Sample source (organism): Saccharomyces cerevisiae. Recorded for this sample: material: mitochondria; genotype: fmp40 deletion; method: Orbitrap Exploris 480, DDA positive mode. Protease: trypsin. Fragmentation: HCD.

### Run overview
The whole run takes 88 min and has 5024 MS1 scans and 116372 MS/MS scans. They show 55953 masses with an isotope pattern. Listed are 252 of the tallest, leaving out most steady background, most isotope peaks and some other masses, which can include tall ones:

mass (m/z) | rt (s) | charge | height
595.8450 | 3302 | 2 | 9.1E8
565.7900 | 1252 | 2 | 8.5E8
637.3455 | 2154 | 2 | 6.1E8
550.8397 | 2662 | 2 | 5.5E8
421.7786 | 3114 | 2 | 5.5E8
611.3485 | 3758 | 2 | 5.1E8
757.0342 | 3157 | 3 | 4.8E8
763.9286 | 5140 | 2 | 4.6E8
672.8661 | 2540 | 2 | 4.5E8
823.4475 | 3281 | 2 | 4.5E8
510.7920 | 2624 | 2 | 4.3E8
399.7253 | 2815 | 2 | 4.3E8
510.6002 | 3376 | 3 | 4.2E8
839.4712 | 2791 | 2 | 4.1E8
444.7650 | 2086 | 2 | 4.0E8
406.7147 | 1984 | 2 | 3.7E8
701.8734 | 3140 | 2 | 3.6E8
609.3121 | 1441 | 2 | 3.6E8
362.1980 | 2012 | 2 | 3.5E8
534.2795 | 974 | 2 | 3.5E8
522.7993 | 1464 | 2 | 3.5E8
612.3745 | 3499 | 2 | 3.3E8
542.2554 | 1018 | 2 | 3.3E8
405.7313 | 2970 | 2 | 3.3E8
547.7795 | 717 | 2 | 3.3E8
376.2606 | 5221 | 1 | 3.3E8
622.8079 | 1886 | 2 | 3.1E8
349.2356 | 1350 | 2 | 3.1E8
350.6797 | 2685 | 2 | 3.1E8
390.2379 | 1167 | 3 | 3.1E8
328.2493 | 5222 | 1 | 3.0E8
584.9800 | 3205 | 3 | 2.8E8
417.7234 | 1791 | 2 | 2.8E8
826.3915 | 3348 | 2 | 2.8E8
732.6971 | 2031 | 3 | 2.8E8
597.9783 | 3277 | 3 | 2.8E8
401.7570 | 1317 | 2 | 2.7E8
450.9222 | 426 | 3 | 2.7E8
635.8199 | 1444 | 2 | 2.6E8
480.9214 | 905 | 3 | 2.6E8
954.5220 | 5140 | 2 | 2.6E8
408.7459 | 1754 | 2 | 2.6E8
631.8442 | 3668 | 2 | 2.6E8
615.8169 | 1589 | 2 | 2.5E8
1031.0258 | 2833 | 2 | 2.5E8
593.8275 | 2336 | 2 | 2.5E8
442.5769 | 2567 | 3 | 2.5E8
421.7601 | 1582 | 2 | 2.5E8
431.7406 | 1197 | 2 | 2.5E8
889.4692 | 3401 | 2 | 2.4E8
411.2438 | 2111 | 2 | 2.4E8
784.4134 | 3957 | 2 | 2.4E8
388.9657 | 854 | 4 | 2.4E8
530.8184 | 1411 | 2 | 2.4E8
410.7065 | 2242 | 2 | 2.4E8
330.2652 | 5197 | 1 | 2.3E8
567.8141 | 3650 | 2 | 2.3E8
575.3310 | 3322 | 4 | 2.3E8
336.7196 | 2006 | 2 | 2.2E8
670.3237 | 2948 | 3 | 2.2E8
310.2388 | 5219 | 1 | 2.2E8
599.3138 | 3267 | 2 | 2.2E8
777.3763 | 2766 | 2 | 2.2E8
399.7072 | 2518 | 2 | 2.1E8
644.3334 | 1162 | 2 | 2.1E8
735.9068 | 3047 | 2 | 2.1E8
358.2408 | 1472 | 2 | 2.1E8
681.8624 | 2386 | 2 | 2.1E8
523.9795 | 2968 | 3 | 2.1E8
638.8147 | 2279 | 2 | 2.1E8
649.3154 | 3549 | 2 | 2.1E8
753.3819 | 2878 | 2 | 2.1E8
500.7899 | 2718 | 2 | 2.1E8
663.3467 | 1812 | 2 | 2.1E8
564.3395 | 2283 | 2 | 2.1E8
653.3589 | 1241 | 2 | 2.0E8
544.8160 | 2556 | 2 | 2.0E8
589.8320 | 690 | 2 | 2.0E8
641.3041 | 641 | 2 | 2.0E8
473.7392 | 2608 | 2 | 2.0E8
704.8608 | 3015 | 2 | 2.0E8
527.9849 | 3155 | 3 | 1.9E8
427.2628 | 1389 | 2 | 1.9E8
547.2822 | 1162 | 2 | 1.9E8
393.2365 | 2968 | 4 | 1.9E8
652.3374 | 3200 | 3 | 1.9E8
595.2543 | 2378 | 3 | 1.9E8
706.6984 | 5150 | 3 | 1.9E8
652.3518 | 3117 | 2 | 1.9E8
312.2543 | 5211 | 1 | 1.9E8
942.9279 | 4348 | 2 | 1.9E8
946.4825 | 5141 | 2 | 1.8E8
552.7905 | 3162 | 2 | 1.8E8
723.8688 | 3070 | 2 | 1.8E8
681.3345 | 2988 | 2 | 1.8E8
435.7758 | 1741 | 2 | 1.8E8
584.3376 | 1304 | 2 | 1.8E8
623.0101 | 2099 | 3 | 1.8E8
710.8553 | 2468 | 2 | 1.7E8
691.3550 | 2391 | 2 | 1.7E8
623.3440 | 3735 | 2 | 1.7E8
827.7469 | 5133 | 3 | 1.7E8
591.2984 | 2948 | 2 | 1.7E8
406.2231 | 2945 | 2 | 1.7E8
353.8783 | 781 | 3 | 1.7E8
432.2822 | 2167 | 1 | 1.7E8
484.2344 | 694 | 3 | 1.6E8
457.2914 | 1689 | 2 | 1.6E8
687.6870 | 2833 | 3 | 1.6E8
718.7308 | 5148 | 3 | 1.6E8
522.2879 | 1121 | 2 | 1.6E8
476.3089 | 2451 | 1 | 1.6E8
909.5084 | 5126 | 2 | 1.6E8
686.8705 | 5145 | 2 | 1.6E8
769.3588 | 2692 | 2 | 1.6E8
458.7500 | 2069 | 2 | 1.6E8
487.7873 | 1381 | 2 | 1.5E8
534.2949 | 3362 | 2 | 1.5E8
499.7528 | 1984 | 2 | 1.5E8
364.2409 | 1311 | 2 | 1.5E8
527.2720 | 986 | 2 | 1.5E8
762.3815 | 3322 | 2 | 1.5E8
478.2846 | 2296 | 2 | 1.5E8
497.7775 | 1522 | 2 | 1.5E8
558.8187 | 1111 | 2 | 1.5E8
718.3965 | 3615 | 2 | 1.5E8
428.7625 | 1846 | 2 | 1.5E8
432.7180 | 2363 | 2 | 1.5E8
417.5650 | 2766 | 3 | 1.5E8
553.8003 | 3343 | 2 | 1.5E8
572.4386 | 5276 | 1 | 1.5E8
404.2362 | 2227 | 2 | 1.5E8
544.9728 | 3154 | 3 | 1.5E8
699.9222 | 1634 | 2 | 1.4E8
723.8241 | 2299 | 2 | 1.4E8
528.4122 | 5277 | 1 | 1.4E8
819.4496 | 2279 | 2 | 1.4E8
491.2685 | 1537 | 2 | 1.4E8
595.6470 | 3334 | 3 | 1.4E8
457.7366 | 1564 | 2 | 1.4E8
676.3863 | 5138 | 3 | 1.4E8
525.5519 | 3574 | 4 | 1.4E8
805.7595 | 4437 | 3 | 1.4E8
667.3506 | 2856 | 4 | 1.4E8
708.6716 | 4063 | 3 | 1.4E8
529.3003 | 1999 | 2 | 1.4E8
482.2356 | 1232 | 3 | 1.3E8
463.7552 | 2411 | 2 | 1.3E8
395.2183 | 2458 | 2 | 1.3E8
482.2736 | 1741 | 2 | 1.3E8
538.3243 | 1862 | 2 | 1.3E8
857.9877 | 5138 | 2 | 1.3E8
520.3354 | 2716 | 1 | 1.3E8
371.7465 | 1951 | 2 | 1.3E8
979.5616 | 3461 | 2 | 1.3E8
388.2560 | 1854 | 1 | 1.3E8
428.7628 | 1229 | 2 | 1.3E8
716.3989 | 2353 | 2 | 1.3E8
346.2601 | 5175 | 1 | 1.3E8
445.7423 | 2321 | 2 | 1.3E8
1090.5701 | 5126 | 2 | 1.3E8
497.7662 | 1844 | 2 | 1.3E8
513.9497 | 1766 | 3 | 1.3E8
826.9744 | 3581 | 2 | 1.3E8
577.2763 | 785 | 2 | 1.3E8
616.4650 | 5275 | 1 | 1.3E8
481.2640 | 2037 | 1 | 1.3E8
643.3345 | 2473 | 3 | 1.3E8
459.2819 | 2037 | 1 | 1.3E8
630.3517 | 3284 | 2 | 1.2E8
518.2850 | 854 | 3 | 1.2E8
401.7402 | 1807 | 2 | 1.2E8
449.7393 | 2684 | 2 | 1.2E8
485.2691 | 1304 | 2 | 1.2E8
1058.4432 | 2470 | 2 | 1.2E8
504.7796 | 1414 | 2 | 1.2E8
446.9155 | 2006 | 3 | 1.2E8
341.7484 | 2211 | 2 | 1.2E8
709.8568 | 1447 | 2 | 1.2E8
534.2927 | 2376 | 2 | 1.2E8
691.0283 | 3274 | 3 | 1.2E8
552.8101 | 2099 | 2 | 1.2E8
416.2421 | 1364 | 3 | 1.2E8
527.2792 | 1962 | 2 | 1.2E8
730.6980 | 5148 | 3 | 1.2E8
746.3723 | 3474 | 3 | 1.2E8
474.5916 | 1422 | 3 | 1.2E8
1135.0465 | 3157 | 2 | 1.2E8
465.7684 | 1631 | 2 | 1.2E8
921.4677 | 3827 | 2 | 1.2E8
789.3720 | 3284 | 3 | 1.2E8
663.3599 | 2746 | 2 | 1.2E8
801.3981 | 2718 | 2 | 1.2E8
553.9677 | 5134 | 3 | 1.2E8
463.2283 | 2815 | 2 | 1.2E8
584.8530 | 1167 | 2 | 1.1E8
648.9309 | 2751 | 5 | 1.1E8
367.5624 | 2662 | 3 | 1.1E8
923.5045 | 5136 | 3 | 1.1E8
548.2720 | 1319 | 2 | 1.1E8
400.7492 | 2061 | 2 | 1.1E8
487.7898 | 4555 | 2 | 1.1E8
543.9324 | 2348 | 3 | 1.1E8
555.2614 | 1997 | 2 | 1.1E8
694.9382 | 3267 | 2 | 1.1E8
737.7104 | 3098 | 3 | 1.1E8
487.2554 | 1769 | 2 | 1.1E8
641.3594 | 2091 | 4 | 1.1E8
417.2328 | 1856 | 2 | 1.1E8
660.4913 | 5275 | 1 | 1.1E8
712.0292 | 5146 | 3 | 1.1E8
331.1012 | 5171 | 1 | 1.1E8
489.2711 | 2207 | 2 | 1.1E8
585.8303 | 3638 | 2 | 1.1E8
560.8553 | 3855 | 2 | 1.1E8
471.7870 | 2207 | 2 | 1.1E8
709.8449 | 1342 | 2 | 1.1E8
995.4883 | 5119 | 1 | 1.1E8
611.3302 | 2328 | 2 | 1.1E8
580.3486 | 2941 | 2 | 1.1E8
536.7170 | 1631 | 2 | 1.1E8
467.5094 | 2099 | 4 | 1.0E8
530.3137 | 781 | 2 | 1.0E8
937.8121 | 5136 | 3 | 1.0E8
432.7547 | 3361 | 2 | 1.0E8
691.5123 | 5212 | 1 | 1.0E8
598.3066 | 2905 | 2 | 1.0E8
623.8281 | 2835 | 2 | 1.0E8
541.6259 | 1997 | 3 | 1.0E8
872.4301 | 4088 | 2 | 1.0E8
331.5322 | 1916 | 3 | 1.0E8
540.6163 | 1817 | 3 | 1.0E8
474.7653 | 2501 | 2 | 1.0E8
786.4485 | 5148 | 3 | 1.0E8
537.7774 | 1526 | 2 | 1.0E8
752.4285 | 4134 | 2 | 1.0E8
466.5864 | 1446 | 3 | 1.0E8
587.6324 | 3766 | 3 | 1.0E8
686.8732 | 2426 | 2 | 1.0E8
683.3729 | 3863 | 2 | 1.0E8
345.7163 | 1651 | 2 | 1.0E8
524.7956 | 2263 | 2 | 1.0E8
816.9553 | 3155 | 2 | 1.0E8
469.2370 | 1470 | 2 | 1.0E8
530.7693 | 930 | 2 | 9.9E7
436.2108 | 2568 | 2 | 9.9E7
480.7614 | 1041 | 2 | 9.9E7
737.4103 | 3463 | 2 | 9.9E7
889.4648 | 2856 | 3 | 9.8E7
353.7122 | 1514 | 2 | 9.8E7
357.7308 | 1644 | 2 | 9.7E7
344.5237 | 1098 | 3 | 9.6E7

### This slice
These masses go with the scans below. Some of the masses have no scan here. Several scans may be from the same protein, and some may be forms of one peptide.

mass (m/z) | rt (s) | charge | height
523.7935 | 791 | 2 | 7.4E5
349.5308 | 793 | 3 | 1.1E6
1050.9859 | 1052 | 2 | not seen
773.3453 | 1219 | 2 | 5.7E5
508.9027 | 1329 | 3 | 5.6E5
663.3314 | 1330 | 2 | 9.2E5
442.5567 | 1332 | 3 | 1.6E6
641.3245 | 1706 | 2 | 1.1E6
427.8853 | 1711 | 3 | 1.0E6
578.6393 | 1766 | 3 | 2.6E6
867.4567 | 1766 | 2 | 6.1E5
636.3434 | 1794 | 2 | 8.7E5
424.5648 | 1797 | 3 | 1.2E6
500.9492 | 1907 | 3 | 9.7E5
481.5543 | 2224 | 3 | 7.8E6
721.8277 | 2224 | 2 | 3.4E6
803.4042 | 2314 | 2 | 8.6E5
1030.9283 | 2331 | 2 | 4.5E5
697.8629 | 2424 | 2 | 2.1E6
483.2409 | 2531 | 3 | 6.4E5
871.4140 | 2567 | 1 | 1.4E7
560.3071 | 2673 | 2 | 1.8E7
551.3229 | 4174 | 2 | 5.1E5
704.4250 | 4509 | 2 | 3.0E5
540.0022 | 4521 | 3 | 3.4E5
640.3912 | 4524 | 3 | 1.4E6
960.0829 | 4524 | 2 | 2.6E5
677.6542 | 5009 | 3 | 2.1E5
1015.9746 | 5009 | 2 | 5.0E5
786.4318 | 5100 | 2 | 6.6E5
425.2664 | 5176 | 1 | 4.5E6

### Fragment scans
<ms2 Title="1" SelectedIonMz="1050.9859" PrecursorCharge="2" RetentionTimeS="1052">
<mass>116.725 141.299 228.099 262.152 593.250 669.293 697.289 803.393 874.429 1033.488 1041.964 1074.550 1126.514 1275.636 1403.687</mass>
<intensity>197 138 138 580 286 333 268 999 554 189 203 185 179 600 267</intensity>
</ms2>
Assigned peaks: 262.152 -> y2; 593.250 -> y5; 803.393 -> y7; 874.429 -> y8; 1074.550 -> y10; 1275.636 -> y12; 1403.687 -> y13; 697.289 -> b7; 669.293 -> a7; 1041.964 -> prec-NH3^2
Proposed peptide: SVNSDGHQSNSIAPISEDSR isolated at M+1 (fairly high)
From: Mitochondrial 15S rRNA processing factor CCM1 (CCM1, P48237)

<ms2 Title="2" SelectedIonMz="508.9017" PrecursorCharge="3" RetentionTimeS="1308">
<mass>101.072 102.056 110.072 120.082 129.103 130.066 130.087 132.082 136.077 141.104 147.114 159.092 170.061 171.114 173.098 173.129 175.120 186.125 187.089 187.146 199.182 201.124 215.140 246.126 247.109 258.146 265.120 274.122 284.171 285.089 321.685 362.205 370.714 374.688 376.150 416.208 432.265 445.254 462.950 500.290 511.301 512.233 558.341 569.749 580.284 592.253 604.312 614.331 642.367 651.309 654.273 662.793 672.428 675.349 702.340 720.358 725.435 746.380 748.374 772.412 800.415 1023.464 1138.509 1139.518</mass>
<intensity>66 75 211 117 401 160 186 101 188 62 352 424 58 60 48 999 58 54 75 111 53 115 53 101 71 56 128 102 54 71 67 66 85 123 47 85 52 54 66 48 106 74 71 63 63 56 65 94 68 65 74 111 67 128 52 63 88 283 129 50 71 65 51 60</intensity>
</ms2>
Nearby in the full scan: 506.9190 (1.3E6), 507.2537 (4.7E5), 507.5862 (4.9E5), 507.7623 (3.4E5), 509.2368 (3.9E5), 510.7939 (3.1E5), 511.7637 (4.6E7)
Assigned peaks: 147.114 -> y1; 362.205 -> y3; 720.358 -> y6; 1023.464 -> y9; 512.233 -> y9^2; 569.749 -> y10^2; 662.793 -> y11^2; 201.124 -> b2; 129.103 -> y1-H2O; 130.087 -> y1-NH3; 258.146 -> y2-NH3; 702.340 -> y6-H2O; 654.273 -> y11-NH3^2; 173.129 -> a2; 101.072 -> immonium Q; 102.056 -> immonium E; 159.092 -> immonium W
Proposed peptide: SLWDSSEKDN(deam)SQK (fairly high)
From: Succinate dehydrogenase [ubiquinone] cytochrome b small subunit, mitochondrial (SDH4, P37298)

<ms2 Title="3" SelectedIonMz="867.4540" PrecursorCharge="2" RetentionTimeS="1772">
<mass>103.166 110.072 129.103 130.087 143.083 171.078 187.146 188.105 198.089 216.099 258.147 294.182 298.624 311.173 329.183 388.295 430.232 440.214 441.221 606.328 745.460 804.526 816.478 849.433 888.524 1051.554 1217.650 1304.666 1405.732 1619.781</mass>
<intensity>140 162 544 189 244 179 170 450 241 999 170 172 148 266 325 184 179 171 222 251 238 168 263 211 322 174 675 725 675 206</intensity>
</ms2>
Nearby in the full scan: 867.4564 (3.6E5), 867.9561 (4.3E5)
Assigned peaks: 388.295 -> y3; 745.460 -> y6; 816.478 -> y7; 1217.650 -> y11; 1304.666 -> y12; 1405.732 -> y13; 216.099 -> b2; 329.183 -> b3; 430.232 -> b4; 129.103 -> y1-H2O; 130.087 -> y1-NH3; 198.089 -> b2-H2O; 311.173 -> b3-H2O; 188.105 -> a2; 143.083 -> internal AA
Proposed peptide: NTLTSSNEAALEDIKK (fairly high)
From: Mitochondrial 15S rRNA processing factor CCM1 (CCM1, P48237)

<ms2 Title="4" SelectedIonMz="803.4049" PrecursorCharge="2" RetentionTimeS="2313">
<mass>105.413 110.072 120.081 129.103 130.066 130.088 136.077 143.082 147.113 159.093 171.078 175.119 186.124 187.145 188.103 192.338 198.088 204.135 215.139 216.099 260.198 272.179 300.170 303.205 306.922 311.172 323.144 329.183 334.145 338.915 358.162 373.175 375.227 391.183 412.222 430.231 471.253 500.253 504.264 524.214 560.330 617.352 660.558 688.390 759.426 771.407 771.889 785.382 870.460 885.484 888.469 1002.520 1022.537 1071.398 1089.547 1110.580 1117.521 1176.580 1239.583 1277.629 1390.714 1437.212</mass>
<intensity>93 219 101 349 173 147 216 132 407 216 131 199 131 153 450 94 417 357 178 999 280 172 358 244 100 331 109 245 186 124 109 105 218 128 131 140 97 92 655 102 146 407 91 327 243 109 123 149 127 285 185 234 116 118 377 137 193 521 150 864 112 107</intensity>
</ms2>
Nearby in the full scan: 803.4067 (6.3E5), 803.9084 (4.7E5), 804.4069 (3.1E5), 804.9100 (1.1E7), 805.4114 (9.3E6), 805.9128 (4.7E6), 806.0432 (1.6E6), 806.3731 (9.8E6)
Compared with scan 3, this peptide measures about 128.10 Da lighter. Recurring here: scan 3's b2, b3 and b4. Shifted by that mass: that scan's y3 to 260.198 (y2 here), y6 to 617.352 (y5 here), y7 to 688.390 (y6 here), y11 to 1089.547 (y10 here), y12 to 1176.580 (y11 here).
Assigned peaks: 147.113 -> y1; 260.198 -> y2; 375.227 -> y3; 504.264 -> y4; 617.352 -> y5; 688.390 -> y6; 759.426 -> y7; 888.469 -> y8; 1002.520 -> y9; 1089.547 -> y10; 1176.580 -> y11; 1277.629 -> y12; 1390.714 -> y13; 216.099 -> b2; 329.183 -> b3; 430.231 -> b4; 129.103 -> y1-H2O; 130.088 -> y1-NH3; 870.460 -> y8-H2O; 198.088 -> b2-H2O; 311.172 -> b3-H2O; 412.222 -> b4-H2O; 188.103 -> a2; 143.082 -> internal AA; 187.145 -> internal TL-CO; 215.139 -> internal TL; 358.162 -> internal LED
Proposed peptide: NTLTSSNEAALEDIK (high)
From: Mitochondrial 15S rRNA processing factor CCM1 (CCM1, P48237)

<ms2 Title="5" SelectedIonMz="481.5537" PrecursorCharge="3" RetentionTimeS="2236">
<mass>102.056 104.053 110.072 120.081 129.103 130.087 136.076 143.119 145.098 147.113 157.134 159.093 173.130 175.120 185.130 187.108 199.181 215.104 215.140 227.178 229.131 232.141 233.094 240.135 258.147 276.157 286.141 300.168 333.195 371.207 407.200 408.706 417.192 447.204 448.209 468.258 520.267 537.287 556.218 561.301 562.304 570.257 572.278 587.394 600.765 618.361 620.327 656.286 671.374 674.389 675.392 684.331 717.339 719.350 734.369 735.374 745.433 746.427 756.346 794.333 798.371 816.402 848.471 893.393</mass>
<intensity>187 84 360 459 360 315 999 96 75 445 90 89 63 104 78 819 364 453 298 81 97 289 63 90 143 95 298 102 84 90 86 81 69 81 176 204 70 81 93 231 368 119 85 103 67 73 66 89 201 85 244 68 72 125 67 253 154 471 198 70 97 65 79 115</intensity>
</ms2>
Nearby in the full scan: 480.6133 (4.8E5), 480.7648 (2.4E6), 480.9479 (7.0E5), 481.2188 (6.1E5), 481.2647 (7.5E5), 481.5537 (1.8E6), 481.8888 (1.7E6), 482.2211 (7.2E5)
Assigned peaks: 147.113 -> y1; 276.157 -> y2; 407.200 -> y3; 570.257 -> y4; 756.346 -> y5; 893.393 -> y6; 447.204 -> y6^2; 600.765 -> y9^2; 129.103 -> y1-H2O; 130.087 -> y1-NH3; 258.147 -> y2-H2O; 656.286 -> y10-H2O^2; 215.140 -> a2; 102.056 -> immonium E; 104.053 -> immonium M; 110.072 -> immonium H; 136.076 -> immonium Y; 159.093 -> immonium W
Proposed peptide: LEGSYHWYMEK (high)
From: Succinate dehydrogenase [ubiquinone] cytochrome b small subunit, mitochondrial (SDH4, P37298)

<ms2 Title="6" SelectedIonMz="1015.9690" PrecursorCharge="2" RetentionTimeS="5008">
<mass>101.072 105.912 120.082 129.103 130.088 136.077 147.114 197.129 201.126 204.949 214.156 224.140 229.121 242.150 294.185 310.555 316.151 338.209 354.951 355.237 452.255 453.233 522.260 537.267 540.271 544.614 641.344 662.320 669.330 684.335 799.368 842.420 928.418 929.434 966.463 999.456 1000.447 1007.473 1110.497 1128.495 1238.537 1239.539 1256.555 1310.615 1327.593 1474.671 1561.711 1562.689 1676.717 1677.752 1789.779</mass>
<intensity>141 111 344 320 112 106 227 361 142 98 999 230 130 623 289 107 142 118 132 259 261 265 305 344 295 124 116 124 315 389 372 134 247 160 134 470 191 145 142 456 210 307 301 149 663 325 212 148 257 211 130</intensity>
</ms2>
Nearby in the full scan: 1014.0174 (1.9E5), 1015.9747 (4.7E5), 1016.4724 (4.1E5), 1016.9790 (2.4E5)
Assigned peaks: 147.114 -> y1; 294.185 -> y2; 537.267 -> y4; 684.335 -> y5; 799.368 -> y6; 928.418 -> y7; 999.456 -> y8; 1128.495 -> y9; 1256.555 -> y10; 1327.593 -> y11; 1474.671 -> y12; 1561.711 -> y13; 1676.717 -> y14; 1789.779 -> y15; 242.150 -> b2; 355.237 -> b3; 129.103 -> y1-H2O; 130.088 -> y1-NH3; 1110.497 -> y9-H2O; 1238.537 -> y10-H2O; 1239.539 -> y10-NH3; 224.140 -> b2-H2O; 338.209 -> b3-NH3; 452.255 -> b4-H2O; 453.233 -> b4-NH3; 540.271 -> b5-NH3; 101.072 -> a1; 214.156 -> a2; 1007.473 -> prec-NH3^2; 201.126 -> internal LD-CO; 229.121 -> internal LD; 316.151 -> internal LDS; 120.082 -> immonium F
Proposed peptide: QLLDSFAQEAEDFNEFK (fairly high)
From: Mitochondrial 15S rRNA processing factor CCM1 (CCM1, P48237)

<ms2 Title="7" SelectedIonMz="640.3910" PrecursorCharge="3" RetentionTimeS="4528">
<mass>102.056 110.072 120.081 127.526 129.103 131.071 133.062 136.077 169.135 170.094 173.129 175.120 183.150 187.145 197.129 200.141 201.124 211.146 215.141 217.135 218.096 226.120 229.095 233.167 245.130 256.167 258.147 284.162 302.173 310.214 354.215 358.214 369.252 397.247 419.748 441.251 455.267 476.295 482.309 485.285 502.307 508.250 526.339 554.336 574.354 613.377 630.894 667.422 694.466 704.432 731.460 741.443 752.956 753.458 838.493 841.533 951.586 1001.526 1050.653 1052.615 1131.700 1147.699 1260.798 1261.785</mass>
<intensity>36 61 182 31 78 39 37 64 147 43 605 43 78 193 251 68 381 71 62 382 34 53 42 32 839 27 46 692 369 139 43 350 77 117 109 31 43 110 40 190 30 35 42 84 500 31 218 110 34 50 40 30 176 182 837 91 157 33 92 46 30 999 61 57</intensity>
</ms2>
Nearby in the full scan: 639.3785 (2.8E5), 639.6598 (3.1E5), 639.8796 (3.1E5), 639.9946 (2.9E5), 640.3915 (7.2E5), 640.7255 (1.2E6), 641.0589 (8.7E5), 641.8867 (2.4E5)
Assigned peaks: 175.120 -> y1; 485.285 -> y5; 613.377 -> y6; 741.443 -> y7; 838.493 -> y8; 419.748 -> y8^2; 951.586 -> y9; 476.295 -> y9^2; 1050.653 -> y10; 1147.699 -> y11; 574.354 -> y11^2; 1260.798 -> y12; 630.894 -> y12^2; 704.432 -> y13^2; 752.956 -> y14^2; 201.124 -> b2; 302.173 -> b3; 284.162 -> b3-H2O; 397.247 -> b4-H2O; 173.129 -> a2; 169.135 -> internal PV-CO; 183.150 -> internal IP-CO; 187.145 -> internal LT-CO; 197.129 -> internal PV; 211.146 -> internal IP; 215.141 -> internal LT; 217.135 -> internal PF-CO; 226.120 -> internal PQ; 245.130 -> internal PF; 310.214 -> internal LPV; 354.215 -> internal PQK; 358.214 -> internal IPF; 455.267 -> internal PFLP; 554.336 -> internal PFLPV; 667.422 -> internal PFLPVL; 120.081 -> immonium F; 753.458 -> y14^2+i
Proposed peptide: SLTIPFLPVLPQKPGGVR (high)
From: Succinate dehydrogenase [ubiquinone] cytochrome b small subunit, mitochondrial (SDH4, P37298)

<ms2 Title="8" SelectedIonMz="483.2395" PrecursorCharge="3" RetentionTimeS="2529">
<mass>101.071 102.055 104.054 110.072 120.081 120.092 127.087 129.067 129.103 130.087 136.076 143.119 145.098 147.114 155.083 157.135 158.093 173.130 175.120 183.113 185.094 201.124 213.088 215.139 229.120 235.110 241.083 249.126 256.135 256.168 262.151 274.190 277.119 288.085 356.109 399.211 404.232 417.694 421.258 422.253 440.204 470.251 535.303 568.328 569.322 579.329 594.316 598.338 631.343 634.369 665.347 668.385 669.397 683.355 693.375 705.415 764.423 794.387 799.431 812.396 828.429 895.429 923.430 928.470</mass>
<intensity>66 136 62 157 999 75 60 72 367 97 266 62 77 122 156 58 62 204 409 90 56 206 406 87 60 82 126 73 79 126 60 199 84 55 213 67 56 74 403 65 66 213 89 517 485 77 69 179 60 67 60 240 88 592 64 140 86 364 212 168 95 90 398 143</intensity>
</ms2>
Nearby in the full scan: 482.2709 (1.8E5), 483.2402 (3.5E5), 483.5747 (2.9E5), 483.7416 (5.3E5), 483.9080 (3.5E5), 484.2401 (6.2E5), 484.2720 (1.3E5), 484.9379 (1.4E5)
Assigned peaks: 175.120 -> y1; 262.151 -> y2; 399.211 -> y3; 470.251 -> y4; 569.322 -> y5; 668.385 -> y6; 799.431 -> y7; 928.470 -> y8; 229.120 -> b2; 158.093 -> y1-NH3; 201.124 -> a2; 102.055 -> immonium E; 104.054 -> immonium M; 110.072 -> immonium H; 120.081 -> immonium F
Proposed peptide: LDGSFEMVVAHSR (high)
From: NADPH--cytochrome P450 reductase (NCP1, P16603)

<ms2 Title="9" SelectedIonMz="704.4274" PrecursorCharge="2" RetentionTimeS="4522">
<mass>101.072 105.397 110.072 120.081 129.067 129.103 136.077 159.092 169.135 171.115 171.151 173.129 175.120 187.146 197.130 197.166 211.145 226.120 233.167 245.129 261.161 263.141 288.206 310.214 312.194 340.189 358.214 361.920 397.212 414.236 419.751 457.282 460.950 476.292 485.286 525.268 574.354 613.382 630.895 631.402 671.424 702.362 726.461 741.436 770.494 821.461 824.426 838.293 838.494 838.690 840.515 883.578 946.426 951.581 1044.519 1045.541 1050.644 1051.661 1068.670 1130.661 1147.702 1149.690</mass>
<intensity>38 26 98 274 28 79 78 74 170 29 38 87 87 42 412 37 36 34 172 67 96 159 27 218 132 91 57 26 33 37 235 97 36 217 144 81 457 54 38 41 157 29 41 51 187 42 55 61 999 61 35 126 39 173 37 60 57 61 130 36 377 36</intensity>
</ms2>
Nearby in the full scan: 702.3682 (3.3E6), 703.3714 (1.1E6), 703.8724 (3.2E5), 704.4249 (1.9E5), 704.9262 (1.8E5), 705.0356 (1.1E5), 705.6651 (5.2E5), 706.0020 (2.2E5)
Against scan 7, this peptide measures about 511.31 Da lighter. Recurring here: scan 7's y8, y8^2, y9, y9^2, y10, y11, y11^2 and y12^2.
Assigned peaks: 175.120 -> y1; 485.286 -> y5; 613.382 -> y6; 741.436 -> y7; 838.494 -> y8; 419.751 -> y8^2; 951.581 -> y9; 476.292 -> y9^2; 1050.644 -> y10; 1147.702 -> y11; 574.354 -> y11^2; 630.895 -> y12^2; 261.161 -> b2; 358.214 -> b3; 457.282 -> b4; 821.461 -> y8-NH3; 233.167 -> a2; 169.135 -> internal PV-CO; 197.130 -> internal PV; 211.145 -> internal LP; 226.120 -> internal PQ; 310.214 -> internal LPV; 101.072 -> immonium Q; 120.081 -> immonium F; 631.402 -> y12^2+i
Proposed peptide: FLPVLPQKPGGVR (high)
From: Succinate dehydrogenase [ubiquinone] cytochrome b small subunit, mitochondrial (SDH4, P37298)

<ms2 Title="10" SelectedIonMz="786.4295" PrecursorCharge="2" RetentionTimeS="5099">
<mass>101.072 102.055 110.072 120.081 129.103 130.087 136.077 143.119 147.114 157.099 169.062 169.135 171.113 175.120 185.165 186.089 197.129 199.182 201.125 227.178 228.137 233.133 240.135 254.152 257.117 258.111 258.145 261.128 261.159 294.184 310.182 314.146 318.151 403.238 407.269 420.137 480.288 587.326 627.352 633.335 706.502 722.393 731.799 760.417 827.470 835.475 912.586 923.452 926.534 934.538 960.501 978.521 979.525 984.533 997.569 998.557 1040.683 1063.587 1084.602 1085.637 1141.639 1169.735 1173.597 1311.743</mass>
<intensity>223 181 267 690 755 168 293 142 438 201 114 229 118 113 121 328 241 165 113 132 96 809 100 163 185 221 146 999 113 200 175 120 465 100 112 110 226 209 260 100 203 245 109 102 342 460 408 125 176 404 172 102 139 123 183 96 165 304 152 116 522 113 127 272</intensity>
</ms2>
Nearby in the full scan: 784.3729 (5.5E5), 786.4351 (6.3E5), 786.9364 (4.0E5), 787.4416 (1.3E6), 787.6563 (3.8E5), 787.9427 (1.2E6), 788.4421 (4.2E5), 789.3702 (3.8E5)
Assigned peaks: 147.114 -> y1; 310.182 -> y2; 480.288 -> y4; 627.352 -> y5; 827.470 -> y7; 926.534 -> y8; 997.569 -> y9; 1084.602 -> y10; 1141.639 -> y11; 1311.743 -> y13; 261.128 -> b2; 318.151 -> b3; 129.103 -> y1-H2O; 130.087 -> y1-NH3; 197.129 -> b2-CH4SO; 254.152 -> b3-CH4SO; 233.133 -> a2; 143.119 -> internal LG-CO; 171.113 -> internal LG; 201.125 -> internal SL; 228.137 -> internal GLG; 240.135 -> internal LGS-H2O; 258.145 -> internal LGS; 261.159 -> internal LF; 120.081 -> immonium F; 136.077 -> immonium Y
Proposed peptide: M(ox)LGLGSAVSLFGIYK (high)
From: Succinate dehydrogenase [ubiquinone] cytochrome b small subunit, mitochondrial (SDH4, P37298)

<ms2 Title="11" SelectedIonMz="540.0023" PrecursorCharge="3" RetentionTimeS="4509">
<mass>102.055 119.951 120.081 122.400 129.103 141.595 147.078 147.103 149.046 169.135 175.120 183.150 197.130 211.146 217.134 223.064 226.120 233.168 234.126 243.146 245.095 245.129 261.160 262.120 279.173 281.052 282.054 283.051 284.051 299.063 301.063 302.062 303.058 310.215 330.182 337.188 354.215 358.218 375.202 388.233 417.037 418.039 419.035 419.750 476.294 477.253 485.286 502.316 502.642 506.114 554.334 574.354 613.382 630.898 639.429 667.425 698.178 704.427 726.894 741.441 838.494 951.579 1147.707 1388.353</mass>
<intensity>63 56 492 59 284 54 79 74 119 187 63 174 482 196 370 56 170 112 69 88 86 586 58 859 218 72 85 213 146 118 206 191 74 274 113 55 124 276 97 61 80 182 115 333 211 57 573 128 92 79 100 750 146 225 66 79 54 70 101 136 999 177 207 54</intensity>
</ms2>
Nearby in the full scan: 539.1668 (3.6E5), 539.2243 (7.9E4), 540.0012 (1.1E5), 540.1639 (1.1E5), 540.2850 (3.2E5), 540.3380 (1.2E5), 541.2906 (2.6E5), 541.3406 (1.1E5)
Compared with scan 9, this peptide measures about 210.14 Da heavier. Shared peaks include that scan's y7, y8, y8^2, y9, y9^2, y11, y11^2 and y12^2. Moved by the same mass: scan 9's b4 to 667.425 (b6 here).
Assigned peaks: 175.120 -> y1; 388.233 -> y4; 485.286 -> y5; 243.146 -> y5^2; 613.382 -> y6; 741.441 -> y7; 838.494 -> y8; 419.750 -> y8^2; 951.579 -> y9; 476.294 -> y9^2; 1147.707 -> y11; 574.354 -> y11^2; 630.898 -> y12^2; 704.427 -> y13^2; 211.146 -> b2; 358.218 -> b3; 667.425 -> b6; 183.150 -> a2; 639.429 -> a6; 169.135 -> internal PV-CO; 197.130 -> internal PV; 217.134 -> internal PF-CO; 226.120 -> internal PQ; 233.168 -> internal FL-CO; 245.129 -> internal PF; 261.160 -> internal FL; 310.215 -> internal LPV; 354.215 -> internal PQK; 554.334 -> internal PFLPV; 120.081 -> immonium F
Proposed peptide: IPFLPVLPQKPGGVR (high)
From: Succinate dehydrogenase [ubiquinone] cytochrome b small subunit, mitochondrial (SDH4, P37298)

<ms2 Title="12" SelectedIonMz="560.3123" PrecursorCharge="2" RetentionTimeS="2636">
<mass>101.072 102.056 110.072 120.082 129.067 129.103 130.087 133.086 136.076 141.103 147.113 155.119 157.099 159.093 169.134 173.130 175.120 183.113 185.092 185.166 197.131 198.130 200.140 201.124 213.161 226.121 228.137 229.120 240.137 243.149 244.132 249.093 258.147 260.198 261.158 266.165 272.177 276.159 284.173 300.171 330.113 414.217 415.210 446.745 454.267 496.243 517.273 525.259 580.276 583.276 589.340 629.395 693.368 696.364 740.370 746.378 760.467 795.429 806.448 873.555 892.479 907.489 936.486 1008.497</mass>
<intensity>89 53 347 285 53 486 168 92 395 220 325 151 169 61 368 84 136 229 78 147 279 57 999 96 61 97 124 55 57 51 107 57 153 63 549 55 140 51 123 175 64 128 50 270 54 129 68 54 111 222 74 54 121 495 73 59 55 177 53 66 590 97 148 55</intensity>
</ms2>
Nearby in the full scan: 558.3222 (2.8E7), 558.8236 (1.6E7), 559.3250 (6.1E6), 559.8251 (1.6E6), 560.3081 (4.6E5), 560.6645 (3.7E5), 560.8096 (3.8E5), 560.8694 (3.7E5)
Assigned peaks: 147.113 -> y1; 276.159 -> y2; 496.243 -> y4; 583.276 -> y5; 696.364 -> y6; 795.429 -> y7; 892.479 -> y8; 446.745 -> y8^2; 228.137 -> b2; 129.103 -> y1-H2O; 130.087 -> y1-NH3; 258.147 -> y2-H2O; 200.140 -> a2; 454.267 -> internal PVLSG; 102.056 -> immonium E; 136.076 -> immonium Y
Proposed peptide: NLPVLSGYEK (fairly high)
From: Mitochondrial 15S rRNA processing factor CCM1 (CCM1, P48237)

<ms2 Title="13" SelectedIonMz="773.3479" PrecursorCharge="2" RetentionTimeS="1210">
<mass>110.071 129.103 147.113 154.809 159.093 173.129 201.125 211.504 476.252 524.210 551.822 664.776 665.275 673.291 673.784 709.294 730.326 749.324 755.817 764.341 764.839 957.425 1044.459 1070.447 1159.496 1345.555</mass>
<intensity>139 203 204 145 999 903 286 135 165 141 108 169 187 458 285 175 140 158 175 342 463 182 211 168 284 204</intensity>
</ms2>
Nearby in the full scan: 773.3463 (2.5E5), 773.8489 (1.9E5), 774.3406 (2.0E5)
Against scan 2, the neutral mass is about 21.00 Da heavier. Shared peaks include scan 2's b2 and y1. Shifted by that mass, divided by the ion's charge: that scan's y9 to 1044.459, y11^2 to 673.291.
Assigned peaks: 147.113 -> y1; 476.252 -> y4; 957.425 -> y8; 1044.459 -> y9; 1159.496 -> y10; 1345.555 -> y11; 673.291 -> y11^2; 201.125 -> b2; 1070.447 -> b9; 129.103 -> y1-H2O; 664.776 -> y11-NH3^2; 173.129 -> a2; 764.341 -> prec-H2O^2; 764.839 -> prec-NH3^2; 159.093 -> immonium W; 665.275 -> y11-NH3^2+i
Proposed peptide: SLWDSSEKDNSQK and a sodium ion in place of a proton (+21.982 Da), position not fixed by the fragments (fairly high)
From: Succinate dehydrogenase [ubiquinone] cytochrome b small subunit, mitochondrial (SDH4, P37298)

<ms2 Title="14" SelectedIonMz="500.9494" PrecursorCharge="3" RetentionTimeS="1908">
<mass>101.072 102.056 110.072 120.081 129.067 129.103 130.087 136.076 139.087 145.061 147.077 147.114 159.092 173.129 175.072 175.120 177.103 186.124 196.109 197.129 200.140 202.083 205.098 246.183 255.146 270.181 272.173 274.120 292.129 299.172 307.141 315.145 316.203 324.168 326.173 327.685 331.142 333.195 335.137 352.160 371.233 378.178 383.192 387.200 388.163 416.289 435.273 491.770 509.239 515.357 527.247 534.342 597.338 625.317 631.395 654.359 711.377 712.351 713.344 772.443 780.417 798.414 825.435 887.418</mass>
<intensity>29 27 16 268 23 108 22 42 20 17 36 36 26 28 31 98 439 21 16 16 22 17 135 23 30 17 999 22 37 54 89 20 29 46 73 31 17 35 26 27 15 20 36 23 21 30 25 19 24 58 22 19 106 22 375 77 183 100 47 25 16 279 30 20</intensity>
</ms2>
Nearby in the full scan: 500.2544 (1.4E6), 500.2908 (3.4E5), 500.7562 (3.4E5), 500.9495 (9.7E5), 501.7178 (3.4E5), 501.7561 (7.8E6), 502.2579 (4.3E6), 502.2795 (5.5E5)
Assigned peaks: 147.114 -> y1; 246.183 -> y2; 416.289 -> y4; 515.357 -> y5; 371.233 -> b3; 887.418 -> b8; 129.103 -> y1-H2O; 130.087 -> y1-NH3; 102.056 -> immonium E
Proposed peptide: KLETENDGVVGLVK (medium)
From: Succinate dehydrogenase [ubiquinone] cytochrome b small subunit, mitochondrial (SDH4, P37298), if the peptide is right

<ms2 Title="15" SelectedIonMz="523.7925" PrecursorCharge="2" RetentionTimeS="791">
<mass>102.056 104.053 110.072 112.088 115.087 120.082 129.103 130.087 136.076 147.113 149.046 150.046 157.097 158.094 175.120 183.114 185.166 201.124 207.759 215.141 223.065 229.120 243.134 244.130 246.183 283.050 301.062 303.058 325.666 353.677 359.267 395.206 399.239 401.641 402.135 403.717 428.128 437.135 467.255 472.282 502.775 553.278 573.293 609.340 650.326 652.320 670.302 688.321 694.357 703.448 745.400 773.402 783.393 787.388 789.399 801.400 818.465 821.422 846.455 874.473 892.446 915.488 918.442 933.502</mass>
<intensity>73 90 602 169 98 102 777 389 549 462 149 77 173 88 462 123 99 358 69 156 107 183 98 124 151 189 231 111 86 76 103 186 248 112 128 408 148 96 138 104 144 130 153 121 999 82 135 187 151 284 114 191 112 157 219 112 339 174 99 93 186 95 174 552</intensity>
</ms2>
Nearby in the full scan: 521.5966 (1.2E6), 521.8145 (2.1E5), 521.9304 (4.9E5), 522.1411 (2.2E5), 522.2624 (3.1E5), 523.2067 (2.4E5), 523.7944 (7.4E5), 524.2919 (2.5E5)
Assigned peaks: 147.113 -> y1; 246.183 -> y2; 359.267 -> y3; 703.448 -> y6; 818.465 -> y7; 933.502 -> y8; 467.255 -> y8^2; 229.120 -> b2; 688.321 -> b6; 801.400 -> b7; 129.103 -> y1-H2O; 130.087 -> y1-NH3; 915.488 -> y8-H2O; 670.302 -> b6-H2O; 783.393 -> b7-H2O; 201.124 -> a2
Proposed peptide: LDDTDKLVK (high)
From: Mitochondrial 15S rRNA processing factor CCM1 (CCM1, P48237)

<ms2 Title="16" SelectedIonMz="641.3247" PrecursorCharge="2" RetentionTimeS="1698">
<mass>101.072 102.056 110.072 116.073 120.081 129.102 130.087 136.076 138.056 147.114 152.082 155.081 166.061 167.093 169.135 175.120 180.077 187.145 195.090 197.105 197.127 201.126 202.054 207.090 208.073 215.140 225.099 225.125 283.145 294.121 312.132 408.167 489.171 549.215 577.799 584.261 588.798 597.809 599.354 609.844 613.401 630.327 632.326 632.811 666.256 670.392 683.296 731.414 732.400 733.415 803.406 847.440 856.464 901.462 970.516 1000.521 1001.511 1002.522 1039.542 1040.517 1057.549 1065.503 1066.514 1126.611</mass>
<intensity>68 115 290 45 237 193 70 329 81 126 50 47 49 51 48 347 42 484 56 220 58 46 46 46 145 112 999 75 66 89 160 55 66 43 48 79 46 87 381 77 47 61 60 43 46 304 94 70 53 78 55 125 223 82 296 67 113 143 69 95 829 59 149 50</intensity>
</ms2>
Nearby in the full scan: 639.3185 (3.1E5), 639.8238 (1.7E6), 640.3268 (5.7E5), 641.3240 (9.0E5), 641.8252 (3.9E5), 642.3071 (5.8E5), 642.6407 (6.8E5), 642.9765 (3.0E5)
Assigned peaks: 175.120 -> y1; 599.354 -> y5; 670.392 -> y6; 970.516 -> y8; 1057.549 -> y9; 597.809 -> y10^2; 225.099 -> b2; 312.132 -> b3; 683.296 -> b6; 1039.542 -> y9-H2O; 1040.517 -> y9-NH3; 588.798 -> y10-H2O^2; 207.090 -> b2-H2O; 294.121 -> b3-H2O; 408.167 -> b4-H2O; 197.105 -> a2; 632.811 -> prec-NH3^2; 110.072 -> immonium H
Proposed peptide: SHSNWAPVIDR (high)
From: Mitochondrial 15S rRNA processing factor CCM1 (CCM1, P48237)

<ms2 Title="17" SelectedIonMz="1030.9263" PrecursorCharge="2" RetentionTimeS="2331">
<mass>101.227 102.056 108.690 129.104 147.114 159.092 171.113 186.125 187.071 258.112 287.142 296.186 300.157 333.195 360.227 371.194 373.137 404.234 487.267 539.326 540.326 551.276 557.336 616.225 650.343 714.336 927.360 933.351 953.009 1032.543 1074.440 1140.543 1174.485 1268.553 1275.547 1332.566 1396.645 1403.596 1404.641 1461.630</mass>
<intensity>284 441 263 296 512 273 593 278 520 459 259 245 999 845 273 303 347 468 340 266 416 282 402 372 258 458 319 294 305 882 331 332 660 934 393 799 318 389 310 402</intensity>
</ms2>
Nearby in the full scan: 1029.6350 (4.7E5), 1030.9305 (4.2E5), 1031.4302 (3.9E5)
Assigned peaks: 147.114 -> y1; 333.195 -> y2; 404.234 -> y3; 551.276 -> y4; 714.336 -> y5; 1174.485 -> y9; 1275.547 -> y10; 1332.566 -> y11; 1403.596 -> y12; 171.113 -> b2; 300.157 -> b3; 371.194 -> b4; 129.104 -> y1-H2O; 1268.553 -> y11-CH4SO; 258.112 -> internal GEA; 373.137 -> internal GEAD; 102.056 -> immonium E; 159.092 -> immonium W
Proposed peptide: LGEADDGAGTTDEDYM(ox)AWK (high)
From: NADPH--cytochrome P450 reductase (NCP1, P16603)

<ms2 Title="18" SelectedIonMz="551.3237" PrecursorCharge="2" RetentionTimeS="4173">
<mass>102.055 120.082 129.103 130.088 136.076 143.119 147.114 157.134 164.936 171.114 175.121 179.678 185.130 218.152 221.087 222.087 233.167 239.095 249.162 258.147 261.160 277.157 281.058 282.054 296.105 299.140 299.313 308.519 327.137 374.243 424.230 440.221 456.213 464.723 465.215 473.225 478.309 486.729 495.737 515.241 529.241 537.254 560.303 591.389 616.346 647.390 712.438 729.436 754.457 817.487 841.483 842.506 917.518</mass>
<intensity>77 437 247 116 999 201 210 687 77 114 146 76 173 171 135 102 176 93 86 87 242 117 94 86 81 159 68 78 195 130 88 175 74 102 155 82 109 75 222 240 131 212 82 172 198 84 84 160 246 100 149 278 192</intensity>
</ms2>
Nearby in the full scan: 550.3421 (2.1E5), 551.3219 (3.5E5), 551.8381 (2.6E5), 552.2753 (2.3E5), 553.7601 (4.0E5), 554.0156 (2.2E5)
Assigned peaks: 147.114 -> y1; 218.152 -> y2; 478.309 -> y4; 591.389 -> y5; 754.457 -> y6; 917.518 -> y7; 185.130 -> b2; 129.103 -> y1-H2O; 130.088 -> y1-NH3; 157.134 -> a2; 440.221 -> internal LYY; 120.082 -> immonium F; 136.076 -> immonium Y
Proposed peptide: ALYYLFIAK (high)
From: Mitochondrial 15S rRNA processing factor CCM1 (CCM1, P48237)

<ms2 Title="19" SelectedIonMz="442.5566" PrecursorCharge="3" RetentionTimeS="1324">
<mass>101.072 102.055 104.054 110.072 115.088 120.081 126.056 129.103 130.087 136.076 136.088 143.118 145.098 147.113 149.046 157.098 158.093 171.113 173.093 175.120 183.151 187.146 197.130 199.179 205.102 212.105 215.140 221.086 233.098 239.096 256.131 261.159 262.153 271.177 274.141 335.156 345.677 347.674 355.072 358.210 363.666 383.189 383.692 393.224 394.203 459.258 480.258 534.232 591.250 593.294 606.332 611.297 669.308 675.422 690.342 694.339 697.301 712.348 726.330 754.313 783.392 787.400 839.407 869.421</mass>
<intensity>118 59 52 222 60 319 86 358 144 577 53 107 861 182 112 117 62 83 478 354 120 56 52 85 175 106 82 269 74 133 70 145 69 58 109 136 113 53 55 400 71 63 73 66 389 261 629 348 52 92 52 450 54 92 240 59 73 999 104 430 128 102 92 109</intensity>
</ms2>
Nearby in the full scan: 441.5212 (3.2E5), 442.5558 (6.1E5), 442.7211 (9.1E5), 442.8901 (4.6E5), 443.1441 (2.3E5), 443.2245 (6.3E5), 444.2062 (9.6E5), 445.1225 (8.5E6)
Assigned peaks: 147.113 -> y1; 261.159 -> y2; 358.210 -> y3; 459.258 -> y4; 534.232 -> b4; 697.301 -> b5; 754.313 -> b6; 129.103 -> y1-H2O; 130.087 -> y1-NH3; 120.081 -> immonium F; 136.076 -> immonium Y
Proposed peptide: FRDDYGITPNK (high)
From: Mitochondrial 15S rRNA processing factor CCM1 (CCM1, P48237)
Probable co-eluting peptide: TATMSAFR/2 at m/z 442.72, with 173.093 -> b2; 175.120 -> y1; 274.141 -> b3; 393.224 -> y3; 480.258 -> y4; 611.297 -> y5; 712.348 -> y6

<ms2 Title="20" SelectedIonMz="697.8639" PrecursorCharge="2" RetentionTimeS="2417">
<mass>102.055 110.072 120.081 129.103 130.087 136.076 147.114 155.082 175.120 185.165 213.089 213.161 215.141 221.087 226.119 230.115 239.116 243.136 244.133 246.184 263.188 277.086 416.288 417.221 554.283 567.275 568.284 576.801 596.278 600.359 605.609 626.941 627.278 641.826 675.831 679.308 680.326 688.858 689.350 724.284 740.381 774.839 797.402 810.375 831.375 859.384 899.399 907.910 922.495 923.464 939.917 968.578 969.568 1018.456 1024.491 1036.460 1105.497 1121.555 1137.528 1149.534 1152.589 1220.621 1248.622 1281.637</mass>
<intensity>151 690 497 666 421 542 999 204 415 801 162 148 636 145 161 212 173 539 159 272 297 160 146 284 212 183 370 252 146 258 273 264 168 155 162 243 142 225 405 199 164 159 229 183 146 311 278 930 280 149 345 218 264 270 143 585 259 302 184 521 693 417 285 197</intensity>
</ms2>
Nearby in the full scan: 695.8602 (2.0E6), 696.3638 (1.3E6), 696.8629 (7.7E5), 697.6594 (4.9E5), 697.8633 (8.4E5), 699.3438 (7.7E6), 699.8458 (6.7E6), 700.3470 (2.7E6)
Assigned peaks: 147.114 -> y1; 246.184 -> y2; 416.288 -> y4; 922.495 -> y9; 1152.589 -> y11; 576.801 -> y11^2; 1281.637 -> y12; 243.136 -> b2; 724.284 -> b6; 1036.460 -> b10; 1149.534 -> b11; 1248.622 -> b12; 129.103 -> y1-H2O; 130.087 -> y1-NH3; 568.284 -> y11-NH3^2; 1018.456 -> b10-H2O; 215.141 -> a2; 1121.555 -> a11; 1220.621 -> a12; 688.858 -> prec-H2O^2; 689.350 -> prec-NH3^2; 102.055 -> immonium E
Proposed peptide: LETENDGVVGLVK with a sodium ion in place of a proton (+21.982 Da) (unlocalised) (fairly high)
From: Succinate dehydrogenase [ubiquinone] cytochrome b small subunit, mitochondrial (SDH4, P37298)

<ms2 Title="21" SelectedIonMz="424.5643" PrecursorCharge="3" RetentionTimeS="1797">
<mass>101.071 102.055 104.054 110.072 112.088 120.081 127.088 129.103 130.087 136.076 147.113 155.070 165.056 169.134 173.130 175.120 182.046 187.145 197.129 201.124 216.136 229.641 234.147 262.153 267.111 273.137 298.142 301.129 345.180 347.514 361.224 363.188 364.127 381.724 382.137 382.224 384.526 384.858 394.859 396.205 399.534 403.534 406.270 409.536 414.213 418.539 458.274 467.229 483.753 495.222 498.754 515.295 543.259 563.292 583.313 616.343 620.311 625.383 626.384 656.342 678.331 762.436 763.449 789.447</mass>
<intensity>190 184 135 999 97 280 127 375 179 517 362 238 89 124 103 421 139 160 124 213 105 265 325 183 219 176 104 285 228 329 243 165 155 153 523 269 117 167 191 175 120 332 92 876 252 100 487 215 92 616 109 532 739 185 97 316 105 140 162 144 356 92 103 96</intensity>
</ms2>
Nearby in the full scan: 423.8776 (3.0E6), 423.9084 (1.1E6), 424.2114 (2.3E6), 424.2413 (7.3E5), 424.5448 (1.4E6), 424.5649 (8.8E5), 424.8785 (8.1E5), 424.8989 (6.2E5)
Assigned peaks: 175.120 -> y1; 262.153 -> y2; 361.224 -> y3; 458.274 -> y4; 229.641 -> y4^2; 515.295 -> y5; 616.343 -> y6; 301.129 -> b2; 414.213 -> b3; 543.259 -> b4; 656.342 -> b5; 396.205 -> b3-H2O; 273.137 -> a2; 102.055 -> immonium E; 110.072 -> immonium H; 112.088 -> immonium R-NH3; 136.076 -> immonium Y
Proposed peptide: HYLEITGPVSR (high)
From: NADPH--cytochrome P450 reductase (NCP1, P16603)

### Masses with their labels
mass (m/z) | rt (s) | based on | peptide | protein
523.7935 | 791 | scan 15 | LDDTDKLVK | CCM1
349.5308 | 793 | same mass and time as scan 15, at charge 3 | LDDTDKLVK | CCM1
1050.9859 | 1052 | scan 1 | SVNSDGHQSNSIAPISEDSR isolated at M+1 | CCM1
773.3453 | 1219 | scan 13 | SLWDSSEKDNSQK and a sodium ion in place of a proton (+21.982 Da), position not fixed by the fragments | SDH4
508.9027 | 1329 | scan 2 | SLWDSSEKDN(deam)SQK | SDH4
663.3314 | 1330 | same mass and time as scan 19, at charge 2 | FRDDYGITPNK | CCM1
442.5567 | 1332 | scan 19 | FRDDYGITPNK | CCM1
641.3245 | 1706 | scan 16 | SHSNWAPVIDR | CCM1
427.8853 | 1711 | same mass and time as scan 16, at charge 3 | SHSNWAPVIDR | CCM1
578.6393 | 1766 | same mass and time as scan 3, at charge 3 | NTLTSSNEAALEDIKK | CCM1
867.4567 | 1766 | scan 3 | NTLTSSNEAALEDIKK | CCM1
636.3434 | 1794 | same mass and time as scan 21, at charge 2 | HYLEITGPVSR | NCP1
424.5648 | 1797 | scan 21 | HYLEITGPVSR | NCP1
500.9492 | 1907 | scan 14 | KLETENDGVVGLVK (uncertain) | SDH4, if the peptide is right
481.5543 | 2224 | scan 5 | LEGSYHWYMEK | SDH4
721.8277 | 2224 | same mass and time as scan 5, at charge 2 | LEGSYHWYMEK | SDH4
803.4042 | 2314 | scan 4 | NTLTSSNEAALEDIK | CCM1
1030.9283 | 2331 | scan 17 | LGEADDGAGTTDEDYM(ox)AWK | NCP1
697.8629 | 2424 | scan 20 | LETENDGVVGLVK plus a sodium ion in place of a proton (+21.982 Da), site not determined | SDH4
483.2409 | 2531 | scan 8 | LDGSFEMVVAHSR | NCP1
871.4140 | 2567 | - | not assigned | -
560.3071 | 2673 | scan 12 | NLPVLSGYEK | CCM1
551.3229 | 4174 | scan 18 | ALYYLFIAK | CCM1
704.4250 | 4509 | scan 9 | FLPVLPQKPGGVR | SDH4
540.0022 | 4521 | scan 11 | IPFLPVLPQKPGGVR | SDH4
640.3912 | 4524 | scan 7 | SLTIPFLPVLPQKPGGVR | SDH4
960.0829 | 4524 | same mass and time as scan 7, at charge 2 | SLTIPFLPVLPQKPGGVR | SDH4
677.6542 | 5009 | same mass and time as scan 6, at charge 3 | QLLDSFAQEAEDFNEFK | CCM1
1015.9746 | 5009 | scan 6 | QLLDSFAQEAEDFNEFK | CCM1
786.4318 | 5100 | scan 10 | M(ox)LGLGSAVSLFGIYK | SDH4
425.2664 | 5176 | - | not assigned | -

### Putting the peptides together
- Scans 1, 3, 4, 6, 12, 15, 16, 18 and 19: 9 peptides of Mitochondrial 15S rRNA processing factor CCM1 (CCM1, P48237). These scans cover residues 82-101, 158-168, 310-320, 464-472, 516-525, 543-551, 587-602 and 605-621 of its 864 residues.
- Scans 2, 5, 7, 9, 10, 11, 13 and 20: 7 peptides of Succinate dehydrogenase [ubiquinone] cytochrome b small subunit, mitochondrial (SDH4, P37298). These scans cover residues 31-48, 63-73 and 136-176 of its 181 residues. Scan 14 may belong here too.
- Scans 8, 17 and 21: 3 peptides of NADPH--cytochrome P450 reductase (NCP1, P16603). These scans cover residues 182-200, 358-368 and 599-611 of its 691 residues.